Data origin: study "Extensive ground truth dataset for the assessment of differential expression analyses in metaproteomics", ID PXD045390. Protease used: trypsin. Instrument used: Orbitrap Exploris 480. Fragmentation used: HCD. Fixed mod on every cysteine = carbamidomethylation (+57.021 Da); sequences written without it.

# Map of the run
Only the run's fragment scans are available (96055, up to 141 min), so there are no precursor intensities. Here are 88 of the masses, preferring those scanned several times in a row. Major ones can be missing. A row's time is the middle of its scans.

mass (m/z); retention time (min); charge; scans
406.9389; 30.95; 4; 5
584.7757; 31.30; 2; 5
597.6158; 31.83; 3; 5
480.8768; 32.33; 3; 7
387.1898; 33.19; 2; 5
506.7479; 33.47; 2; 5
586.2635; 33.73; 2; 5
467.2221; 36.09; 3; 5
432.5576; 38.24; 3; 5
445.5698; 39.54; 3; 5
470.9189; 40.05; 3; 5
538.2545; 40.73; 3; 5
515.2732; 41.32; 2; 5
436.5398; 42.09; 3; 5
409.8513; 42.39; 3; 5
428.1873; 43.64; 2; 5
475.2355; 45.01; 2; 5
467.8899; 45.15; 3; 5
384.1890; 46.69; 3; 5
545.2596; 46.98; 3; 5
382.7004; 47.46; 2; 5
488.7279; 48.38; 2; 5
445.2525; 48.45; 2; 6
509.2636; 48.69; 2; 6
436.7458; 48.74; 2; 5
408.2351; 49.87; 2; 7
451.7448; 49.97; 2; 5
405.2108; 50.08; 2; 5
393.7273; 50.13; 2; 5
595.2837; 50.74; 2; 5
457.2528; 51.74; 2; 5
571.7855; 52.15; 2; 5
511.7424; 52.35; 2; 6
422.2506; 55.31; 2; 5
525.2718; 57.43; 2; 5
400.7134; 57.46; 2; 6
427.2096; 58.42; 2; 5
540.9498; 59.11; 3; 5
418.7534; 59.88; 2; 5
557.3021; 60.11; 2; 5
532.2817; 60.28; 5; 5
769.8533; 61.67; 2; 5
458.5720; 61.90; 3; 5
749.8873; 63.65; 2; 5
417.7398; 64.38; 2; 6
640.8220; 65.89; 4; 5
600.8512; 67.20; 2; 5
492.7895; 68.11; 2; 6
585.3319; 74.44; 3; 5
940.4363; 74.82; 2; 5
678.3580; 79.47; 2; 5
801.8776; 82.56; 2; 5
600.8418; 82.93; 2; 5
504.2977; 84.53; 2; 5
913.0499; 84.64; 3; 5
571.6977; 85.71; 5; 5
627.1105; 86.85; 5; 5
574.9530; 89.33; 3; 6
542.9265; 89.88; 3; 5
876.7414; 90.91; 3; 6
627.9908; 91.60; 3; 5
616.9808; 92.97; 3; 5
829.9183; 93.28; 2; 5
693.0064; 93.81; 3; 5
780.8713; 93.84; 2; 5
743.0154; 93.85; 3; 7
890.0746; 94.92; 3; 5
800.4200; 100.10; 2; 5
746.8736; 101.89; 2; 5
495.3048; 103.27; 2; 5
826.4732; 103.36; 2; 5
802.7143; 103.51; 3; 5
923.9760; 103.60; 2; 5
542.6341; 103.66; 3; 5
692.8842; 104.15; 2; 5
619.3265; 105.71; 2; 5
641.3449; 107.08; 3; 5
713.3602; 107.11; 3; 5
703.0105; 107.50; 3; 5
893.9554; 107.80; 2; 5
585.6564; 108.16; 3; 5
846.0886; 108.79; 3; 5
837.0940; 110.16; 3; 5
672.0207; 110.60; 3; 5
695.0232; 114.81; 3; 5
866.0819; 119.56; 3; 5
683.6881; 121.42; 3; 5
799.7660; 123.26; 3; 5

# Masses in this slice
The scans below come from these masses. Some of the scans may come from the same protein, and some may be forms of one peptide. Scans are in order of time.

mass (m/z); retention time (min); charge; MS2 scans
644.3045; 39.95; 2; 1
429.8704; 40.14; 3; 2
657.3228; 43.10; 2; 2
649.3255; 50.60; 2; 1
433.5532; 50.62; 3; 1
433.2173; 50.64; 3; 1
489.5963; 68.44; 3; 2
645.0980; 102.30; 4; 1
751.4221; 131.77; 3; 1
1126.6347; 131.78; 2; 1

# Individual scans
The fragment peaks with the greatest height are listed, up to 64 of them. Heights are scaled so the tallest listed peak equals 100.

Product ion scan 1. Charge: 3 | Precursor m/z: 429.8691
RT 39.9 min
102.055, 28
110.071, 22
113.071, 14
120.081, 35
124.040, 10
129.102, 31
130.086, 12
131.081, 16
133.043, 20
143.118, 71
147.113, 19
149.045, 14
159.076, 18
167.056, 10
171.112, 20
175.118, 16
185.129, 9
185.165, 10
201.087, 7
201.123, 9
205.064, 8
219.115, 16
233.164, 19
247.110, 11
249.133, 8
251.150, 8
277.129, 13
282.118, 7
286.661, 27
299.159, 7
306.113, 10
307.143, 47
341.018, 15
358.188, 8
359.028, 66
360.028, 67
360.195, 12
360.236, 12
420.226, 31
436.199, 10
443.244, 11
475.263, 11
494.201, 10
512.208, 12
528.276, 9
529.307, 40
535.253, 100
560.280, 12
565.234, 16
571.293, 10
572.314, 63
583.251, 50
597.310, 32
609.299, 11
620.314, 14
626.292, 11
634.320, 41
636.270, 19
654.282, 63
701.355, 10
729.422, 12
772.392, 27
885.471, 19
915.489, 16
Assigned peaks: 147.113 is y1 +K; 307.143 is y2 +C; 420.226 is y3 +L; 535.253 is y4 +D; 634.320 is y5 +V; 282.118 is b3 +SGH; 512.208 is b5 +TE; 583.251 is b6 +A; 654.282 is b7 +A; 129.102 is y1-H2O; 130.086 is y1-NH3; 494.201 is b5-H2O; 565.234 is b6-H2O; 636.270 is b7-H2O; 102.055 is imm(E); 110.071 is imm(H); 133.043 is imm(C(cam))
Best candidate: SGHTEAAVDLCK (firm)
Probably mixed in: GTM[Oxidation]VLAEPDGRK [z=3] - 159.076 is b2; 306.113 is b3; 360.236 is y3; 475.263 is y4; 572.314 is y5; 701.355 is y6; 772.392 is y7; 885.471 is y8

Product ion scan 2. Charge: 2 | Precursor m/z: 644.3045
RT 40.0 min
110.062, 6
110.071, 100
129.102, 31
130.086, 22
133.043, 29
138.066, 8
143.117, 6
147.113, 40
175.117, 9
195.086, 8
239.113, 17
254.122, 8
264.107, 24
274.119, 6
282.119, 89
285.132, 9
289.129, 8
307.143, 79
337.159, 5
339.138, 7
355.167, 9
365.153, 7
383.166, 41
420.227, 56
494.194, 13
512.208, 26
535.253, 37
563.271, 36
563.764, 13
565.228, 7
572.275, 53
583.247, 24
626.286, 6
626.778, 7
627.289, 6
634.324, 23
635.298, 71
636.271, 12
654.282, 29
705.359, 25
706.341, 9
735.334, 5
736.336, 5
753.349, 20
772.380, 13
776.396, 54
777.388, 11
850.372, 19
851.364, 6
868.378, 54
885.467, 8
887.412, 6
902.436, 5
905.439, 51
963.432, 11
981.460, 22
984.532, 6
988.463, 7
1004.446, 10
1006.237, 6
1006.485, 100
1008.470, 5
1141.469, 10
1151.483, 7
Same neutral mass as scan 1, at another charge and at about the same time. Shared peaks include scan 1's b5, b6, b7, y1, y2, y3, y4 and y5.
Assigned peaks: 147.113 is y1 +K; 307.143 is y2 +C; 420.227 is y3 +L; 535.253 is y4 +D; 634.324 is y5 +V; 705.359 is y6 +A; 776.396 is y7 +A; 905.439 is y8 +E; 1006.485 is y9 +T; 572.275 is y10^2+ +H; 282.119 is b3 +SGH; 383.166 is b4 +T; 512.208 is b5 +E; 583.247 is b6 +A; 654.282 is b7 +A; 753.349 is b8 +V; 868.378 is b9 +D; 981.460 is b10 +L; 129.102 is y1-H2O; 130.086 is y1-NH3; 563.271 is y10-H2O^2+; 563.764 is y10-NH3^2+; 264.107 is b3-H2O; 365.153 is b4-H2O; 494.194 is b5-H2O; 636.271 is b7-H2O; 735.334 is b8-H2O; 850.372 is b9-H2O; 254.122 is a3; 626.286 is a7; 635.298 is prec-H2O^2+; 195.086 is int(GH); 239.113 is int(HT); 274.119 is int(LC); 110.071 is imm(H); 133.043 is imm(C(cam))
Best candidate: SGHTEAAVDLCK (firm)

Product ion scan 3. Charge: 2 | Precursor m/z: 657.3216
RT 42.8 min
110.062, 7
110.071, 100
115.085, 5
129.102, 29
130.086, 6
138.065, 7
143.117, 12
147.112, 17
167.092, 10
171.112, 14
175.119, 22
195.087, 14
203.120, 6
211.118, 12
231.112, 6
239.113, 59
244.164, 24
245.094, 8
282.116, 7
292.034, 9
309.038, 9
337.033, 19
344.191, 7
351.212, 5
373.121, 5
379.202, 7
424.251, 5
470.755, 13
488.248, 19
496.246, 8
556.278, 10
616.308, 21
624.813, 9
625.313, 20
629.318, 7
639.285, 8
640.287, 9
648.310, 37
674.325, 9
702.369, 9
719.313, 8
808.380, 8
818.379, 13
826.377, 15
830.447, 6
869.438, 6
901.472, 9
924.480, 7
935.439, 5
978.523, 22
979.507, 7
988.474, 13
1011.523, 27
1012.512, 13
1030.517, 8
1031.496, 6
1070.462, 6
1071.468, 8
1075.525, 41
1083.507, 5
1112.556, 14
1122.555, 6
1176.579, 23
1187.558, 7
Assigned peaks: 147.112 is y1 +K; 244.164 is y2 +P; 488.248 is y4 +PM[Oxidation]; 719.313 is y6 +CA; 818.379 is y7 +V; 988.474 is y9 +GI; 1075.525 is y10 +S; 1176.579 is y11 +T; 239.113 is b2 +HT; 496.246 is b5 +SGI; 826.377 is b8 +VCA; 1070.462 is b10 +PM[Oxidation]; 129.102 is y1-H2O; 130.086 is y1-NH3; 424.251 is y4-CH4SO; 1011.523 is y10-CH4SO; 808.380 is b8-H2O; 211.118 is a2; 625.313 is prec-CH4SO^2+; 648.310 is prec-H2O^2+; 143.117 is int(GI-CO); 171.112 is int(GI); 245.094 is int(PM[Oxidation]); 110.071 is imm(H); 1071.468 is b10 13C
Best candidate: HTSGIVCAPM[Oxidation]PK (firm)

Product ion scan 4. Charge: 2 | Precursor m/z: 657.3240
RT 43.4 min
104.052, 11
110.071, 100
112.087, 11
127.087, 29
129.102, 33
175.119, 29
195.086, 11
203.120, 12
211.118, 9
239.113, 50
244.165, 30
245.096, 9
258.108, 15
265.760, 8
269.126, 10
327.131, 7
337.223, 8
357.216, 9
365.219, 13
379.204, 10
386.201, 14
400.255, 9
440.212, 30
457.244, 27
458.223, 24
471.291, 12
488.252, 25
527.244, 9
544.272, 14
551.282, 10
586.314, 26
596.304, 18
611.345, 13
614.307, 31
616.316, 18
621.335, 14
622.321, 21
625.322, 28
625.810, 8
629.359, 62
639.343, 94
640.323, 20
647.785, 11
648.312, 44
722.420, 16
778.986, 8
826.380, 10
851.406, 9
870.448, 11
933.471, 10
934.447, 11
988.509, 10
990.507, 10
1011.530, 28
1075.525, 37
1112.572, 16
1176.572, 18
Same precursor as scan 3. The peaks in common include scan 3's b2, b8, y2, y4, y10 and y11.
Assigned peaks: 244.165 is y2 +PK; 488.252 is y4 +PM[Oxidation]; 1075.525 is y10; 1176.572 is y11 +T; 239.113 is b2 +HT; 826.380 is b8; 129.102 is y1-H2O; 1011.530 is y10-CH4SO; 1112.572 is y11-CH4SO; 211.118 is a2; 625.322 is prec-CH4SO^2+; 648.312 is prec-H2O^2+; 104.052 is imm(M); 110.071 is imm(H)
Best candidate: HTSGIVCAPM[Oxidation]PK (good)

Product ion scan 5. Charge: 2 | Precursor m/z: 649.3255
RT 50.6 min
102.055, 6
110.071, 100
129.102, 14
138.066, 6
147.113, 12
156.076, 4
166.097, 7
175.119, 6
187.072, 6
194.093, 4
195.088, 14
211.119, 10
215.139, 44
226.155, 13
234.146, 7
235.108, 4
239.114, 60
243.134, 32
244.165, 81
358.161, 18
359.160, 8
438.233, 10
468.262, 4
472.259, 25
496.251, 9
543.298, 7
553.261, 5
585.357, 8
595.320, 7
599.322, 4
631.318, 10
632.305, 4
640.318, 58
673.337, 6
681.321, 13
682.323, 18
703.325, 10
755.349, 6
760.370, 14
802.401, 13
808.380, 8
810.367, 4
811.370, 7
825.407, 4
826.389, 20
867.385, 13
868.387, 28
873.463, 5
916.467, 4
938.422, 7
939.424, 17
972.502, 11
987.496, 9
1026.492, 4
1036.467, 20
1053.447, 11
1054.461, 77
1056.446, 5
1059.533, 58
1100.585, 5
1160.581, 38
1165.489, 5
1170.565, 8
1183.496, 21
Relative to scan 3, this peptide measures about 15.99 Da lighter. Shared peaks include that scan's b2, b5, b8, y1 and y2. Shifted by that mass: scan 3's y4 to 472.259, y6 to 703.325, y7 to 802.401, y9 to 972.502, y10 to 1059.533.
Assigned peaks: 147.113 is y1 +K; 244.165 is y2 +P; 472.259 is y4 +PM; 543.298 is y5 +A; 703.325 is y6 +C; 802.401 is y7 +V; 972.502 is y9 +GI; 1059.533 is y10 +S; 1160.581 is y11 +T; 239.114 is b2 +HT; 496.251 is b5 +SGI; 595.320 is b6 +V; 755.349 is b7 +C; 826.389 is b8 +A; 129.102 is y1-H2O; 226.155 is y2-H2O; 808.380 is b8-H2O; 1036.467 is b10-H2O; 211.119 is a2; 640.318 is prec-H2O^2+; 110.071 is imm(H)
Best candidate: HTSGIVCAPMPK (firm)
Probably mixed in: IEDAGEGADGFSK [z=2] - 234.146 is y2; 243.134 is b2; 358.161 is b3; 438.233 is y4; 553.261 is y5; 681.321 is y7; 810.367 is y8; 867.385 is y9; 938.422 is y10; 1053.447 is y11

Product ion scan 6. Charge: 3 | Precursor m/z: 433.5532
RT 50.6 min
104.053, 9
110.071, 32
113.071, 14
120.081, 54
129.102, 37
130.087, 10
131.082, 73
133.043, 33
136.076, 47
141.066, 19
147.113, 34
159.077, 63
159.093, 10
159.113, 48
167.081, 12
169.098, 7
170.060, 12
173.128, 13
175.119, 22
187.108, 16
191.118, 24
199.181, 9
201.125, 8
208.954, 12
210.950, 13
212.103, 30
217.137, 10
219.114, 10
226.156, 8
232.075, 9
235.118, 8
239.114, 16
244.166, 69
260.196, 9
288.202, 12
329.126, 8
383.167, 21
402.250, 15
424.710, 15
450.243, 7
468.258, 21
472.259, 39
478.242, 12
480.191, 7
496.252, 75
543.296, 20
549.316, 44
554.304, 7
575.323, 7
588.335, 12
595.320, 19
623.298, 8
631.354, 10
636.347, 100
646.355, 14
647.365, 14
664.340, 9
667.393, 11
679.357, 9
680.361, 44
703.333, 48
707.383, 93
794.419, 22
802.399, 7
Assigned peaks: 147.113 is y1 +K; 244.166 is y2 +P; 472.259 is y4 +PM; 543.296 is y5 +A; 703.333 is y6 +C; 802.399 is y7 +V; 239.114 is b2 +HT; 383.167 is b4 +SG; 496.252 is b5 +I; 595.320 is b6 +V; 129.102 is y1-H2O; 130.087 is y1-NH3; 226.156 is y2-H2O; 478.242 is b5-H2O; 468.258 is a5; 329.126 is int(CAP); 104.053 is imm(M); 110.071 is imm(H); 133.043 is imm(C(cam))
Best candidate: HTSGIVCAPMPK via the M+1 peak (firm)

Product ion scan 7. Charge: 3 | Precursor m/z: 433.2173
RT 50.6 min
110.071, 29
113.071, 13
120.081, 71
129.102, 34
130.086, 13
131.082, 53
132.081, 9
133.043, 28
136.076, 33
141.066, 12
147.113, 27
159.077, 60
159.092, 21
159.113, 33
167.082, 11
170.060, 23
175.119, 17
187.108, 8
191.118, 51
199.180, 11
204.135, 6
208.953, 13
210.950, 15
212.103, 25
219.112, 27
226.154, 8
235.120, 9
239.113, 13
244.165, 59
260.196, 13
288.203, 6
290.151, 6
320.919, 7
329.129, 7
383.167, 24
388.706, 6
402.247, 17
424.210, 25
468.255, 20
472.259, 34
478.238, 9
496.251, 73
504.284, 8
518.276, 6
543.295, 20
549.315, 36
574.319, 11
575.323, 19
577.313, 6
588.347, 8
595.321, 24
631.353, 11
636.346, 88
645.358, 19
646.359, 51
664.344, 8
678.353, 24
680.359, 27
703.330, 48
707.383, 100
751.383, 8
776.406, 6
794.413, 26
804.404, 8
Same neutral mass as scan 5, at another charge and at about the same time. Shared peaks include scan 5's b2, b5, b6, y1, y2, y4, y5 and y6.
Assigned peaks: 147.113 is y1 +K; 244.165 is y2 +P; 472.259 is y4 +PM; 543.295 is y5 +A; 703.330 is y6 +C; 239.113 is b2 +HT; 383.167 is b4 +SG; 496.251 is b5 +I; 595.321 is b6 +V; 129.102 is y1-H2O; 130.086 is y1-NH3; 226.154 is y2-H2O; 478.238 is b5-H2O; 577.313 is b6-H2O; 468.255 is a5; 329.129 is int(CAP); 110.071 is imm(H); 133.043 is imm(C(cam))
Best candidate: HTSGIVCAPMPK (firm)

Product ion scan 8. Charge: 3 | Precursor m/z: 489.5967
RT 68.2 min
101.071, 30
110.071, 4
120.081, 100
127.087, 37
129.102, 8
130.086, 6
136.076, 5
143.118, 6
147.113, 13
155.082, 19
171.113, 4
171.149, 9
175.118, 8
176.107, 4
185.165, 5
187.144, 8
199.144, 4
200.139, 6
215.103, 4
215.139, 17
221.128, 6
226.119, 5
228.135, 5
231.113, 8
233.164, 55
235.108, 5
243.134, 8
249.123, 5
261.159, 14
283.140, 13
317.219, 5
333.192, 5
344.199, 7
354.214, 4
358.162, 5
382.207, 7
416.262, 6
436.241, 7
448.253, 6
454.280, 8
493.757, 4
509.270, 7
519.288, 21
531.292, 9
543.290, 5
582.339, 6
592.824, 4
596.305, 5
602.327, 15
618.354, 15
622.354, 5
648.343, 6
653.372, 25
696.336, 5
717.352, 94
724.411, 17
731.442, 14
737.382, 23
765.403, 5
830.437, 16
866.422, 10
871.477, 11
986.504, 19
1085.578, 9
Assigned peaks: 147.113 is y1 +K; 317.219 is y3 +GL; 454.280 is y4 +H; 582.339 is y5 +Q; 653.372 is y6 +A; 724.411 is y7 +A; 871.477 is y8 +F; 436.241 is y8^2+; 986.504 is y9 +D; 493.757 is y9^2+; 1085.578 is y10 +V; 543.290 is y10^2+; 592.824 is y11^2+ +V; 155.082 is b2 +GP; 283.140 is b3 +Q; 382.207 is b4 +V; 596.305 is b6 +VD; 129.102 is y1-H2O; 130.086 is y1-NH3; 648.343 is y12-NH3^2+; 127.087 is a2; 354.214 is a4; 101.071 is imm(Q); 110.071 is imm(H); 120.081 is imm(F)
Best candidate: GPQVVDFAAQHGLK (firm)
Probably mixed in: LEDIGSFAK [z=2] - 243.134 is b2; 358.162 is b3; 509.270 is y5; 622.354 is y6; 737.382 is y7; 866.422 is y8

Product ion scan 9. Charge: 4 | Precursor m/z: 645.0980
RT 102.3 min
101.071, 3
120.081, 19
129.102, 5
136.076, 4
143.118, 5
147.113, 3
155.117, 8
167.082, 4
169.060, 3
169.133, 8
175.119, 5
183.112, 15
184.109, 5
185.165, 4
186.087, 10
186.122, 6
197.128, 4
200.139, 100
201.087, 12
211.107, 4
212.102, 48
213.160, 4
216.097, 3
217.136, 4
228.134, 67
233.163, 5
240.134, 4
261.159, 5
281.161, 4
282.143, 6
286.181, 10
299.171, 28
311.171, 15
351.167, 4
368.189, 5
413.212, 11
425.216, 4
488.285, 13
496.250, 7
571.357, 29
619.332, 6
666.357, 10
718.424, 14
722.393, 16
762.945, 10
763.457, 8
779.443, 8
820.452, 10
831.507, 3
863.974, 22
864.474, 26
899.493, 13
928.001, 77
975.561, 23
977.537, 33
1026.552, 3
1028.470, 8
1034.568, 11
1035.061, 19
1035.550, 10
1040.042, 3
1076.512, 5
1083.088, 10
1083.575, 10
Assigned peaks: 175.119 is y1 +R; 571.357 is y5; 286.181 is y5^2+; 718.424 is y6 +F; 831.507 is y7 +I; 762.945 is y13^2+; 820.452 is y14^2+ +D; 863.974 is y15^2+ +S; 899.493 is y16^2+ +A; 928.001 is y17^2+ +G; 977.537 is y18^2+ +V; 1034.568 is y19^2+ +N; 1083.088 is y20^2+ +P; 722.393 is y20^3+; 228.134 is b2 +NL; 299.171 is b3 +A; 413.212 is b4 +N; 211.107 is b2-NH3; 281.161 is b3-H2O; 282.143 is b3-NH3; 200.139 is a2; 184.109 is int(NP-CO); 185.165 is int(LV-CO); 186.087 is int(AN); 212.102 is int(NP); 213.160 is int(LV); 216.097 is int(GAS); 233.163 is int(IF-CO); 261.159 is int(IF); 311.171 is int(PNV); 425.216 is int(NPNV); 120.081 is imm(F); 864.474 is y15^2+ 13C; 1035.061 is y19^2+ 13C
Best candidate: NLANPNVGASDFVRPGHIFPLVSR (firm)
Probably mixed in: EALPVIGLGTYR [z=2] - 201.087 is b2; 496.250 is y4; 666.357 is y6; 779.443 is y7; 975.561 is y9

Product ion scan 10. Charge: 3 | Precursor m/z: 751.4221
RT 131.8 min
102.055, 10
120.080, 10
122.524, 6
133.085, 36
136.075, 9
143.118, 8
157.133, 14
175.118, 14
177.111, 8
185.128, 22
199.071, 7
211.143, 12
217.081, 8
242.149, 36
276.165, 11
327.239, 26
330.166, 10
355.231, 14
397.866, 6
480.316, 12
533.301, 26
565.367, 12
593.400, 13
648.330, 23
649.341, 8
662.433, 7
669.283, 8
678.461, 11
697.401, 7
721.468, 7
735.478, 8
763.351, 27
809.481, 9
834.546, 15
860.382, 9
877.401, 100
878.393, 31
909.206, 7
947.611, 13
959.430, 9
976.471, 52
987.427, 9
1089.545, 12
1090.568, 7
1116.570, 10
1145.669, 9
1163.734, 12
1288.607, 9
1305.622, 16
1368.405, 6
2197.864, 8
Assigned peaks: 175.118 is y1 +R; 276.165 is y2 +T; 533.301 is y5 +GTV; 648.330 is y6 +D; 763.351 is y7 +D; 877.401 is y8 +N; 976.471 is y9 +V; 1089.545 is y10 +L; 1305.622 is y12 +SE; 185.128 is b2 +LA; 242.149 is b3 +G; 355.231 is b4 +L; 565.367 is b6 +PL; 678.461 is b7 +I; 735.478 is b8 +G; 834.546 is b9 +V; 947.611 is b10 +I; 860.382 is y8-NH3; 959.430 is y9-NH3; 1288.607 is y12-NH3; 157.133 is a2; 327.239 is a4; 199.071 is int(SE-H2O); 211.143 is int(LP); 217.081 is int(SE); 330.166 is int(ISE); 480.316 is int(PLIGV); 593.400 is int(PLIGVI); 102.055 is imm(E)
Best candidate: LAGLPLIGVISELVNDDGTVTR (firm)

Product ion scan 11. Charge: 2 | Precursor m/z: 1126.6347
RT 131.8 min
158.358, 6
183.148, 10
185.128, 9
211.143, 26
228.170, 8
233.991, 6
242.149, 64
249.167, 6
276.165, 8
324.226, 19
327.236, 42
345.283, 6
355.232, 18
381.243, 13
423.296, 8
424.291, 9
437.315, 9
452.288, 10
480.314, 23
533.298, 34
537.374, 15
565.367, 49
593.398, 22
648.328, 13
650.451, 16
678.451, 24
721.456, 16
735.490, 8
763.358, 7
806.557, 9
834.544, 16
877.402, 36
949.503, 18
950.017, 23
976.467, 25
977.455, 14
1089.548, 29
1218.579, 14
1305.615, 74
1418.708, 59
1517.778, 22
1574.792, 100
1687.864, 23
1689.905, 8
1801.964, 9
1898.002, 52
The same neutral mass as scan 10, at another charge and at about the same time. The peaks in common include scan 10's y2, y5, y6, y7, y8, y9, y10 and y12.
Assigned peaks: 276.165 is y2 +TR; 533.298 is y5 +GTV; 648.328 is y6 +D; 763.358 is y7 +D; 877.402 is y8 +N; 976.467 is y9 +V; 1089.548 is y10 +L; 1218.579 is y11 +E; 1305.615 is y12 +S; 1418.708 is y13 +I; 1517.778 is y14 +V; 1574.792 is y15 +G; 1687.864 is y16 +I; 1898.002 is y18 +PL; 949.503 is y18^2+; 185.128 is b2 +LA; 242.149 is b3 +G; 355.232 is b4 +L; 452.288 is b5 +P; 565.367 is b6 +L; 678.451 is b7 +I; 735.490 is b8 +G; 834.544 is b9 +V; 327.236 is a4; 424.291 is a5; 537.374 is a6; 183.148 is int(LP-CO); 211.143 is int(LP); 324.226 is int(LPL); 480.314 is int(PLIGV); 593.398 is int(PLIGVI)
Best candidate: LAGLPLIGVISELVNDDGTVTR (firm)

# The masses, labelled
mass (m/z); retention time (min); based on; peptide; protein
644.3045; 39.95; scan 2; SGHTEAAVDLCK; ribA
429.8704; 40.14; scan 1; SGHTEAAVDLCK; ribA
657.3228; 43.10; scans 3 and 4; HTSGIVCAPM[Oxidation]PK; ribA
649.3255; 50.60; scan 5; HTSGIVCAPMPK; ribA
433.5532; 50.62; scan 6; HTSGIVCAPMPK via the M+1 peak; ribA
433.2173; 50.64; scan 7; HTSGIVCAPMPK; ribA
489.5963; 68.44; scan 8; GPQVVDFAAQHGLK; ribA
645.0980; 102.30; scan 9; NLANPNVGASDFVRPGHIFPLVSR; ribA
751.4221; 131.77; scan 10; LAGLPLIGVISELVNDDGTVTR; ribA
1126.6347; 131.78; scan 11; LAGLPLIGVISELVNDDGTVTR; ribA

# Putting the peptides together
- Scans 1, 2, 3, 4, 5, 6, 7, 8, 9, 10 and 11: 5 peptides of 3,4-dihydroxy-2-butanone 4-phosphate synthase (ribA, Q1MKK2, Rhizobium johnstonii). These scans cover residues 53-64, 112-135 and 143-190 of its 367 residues.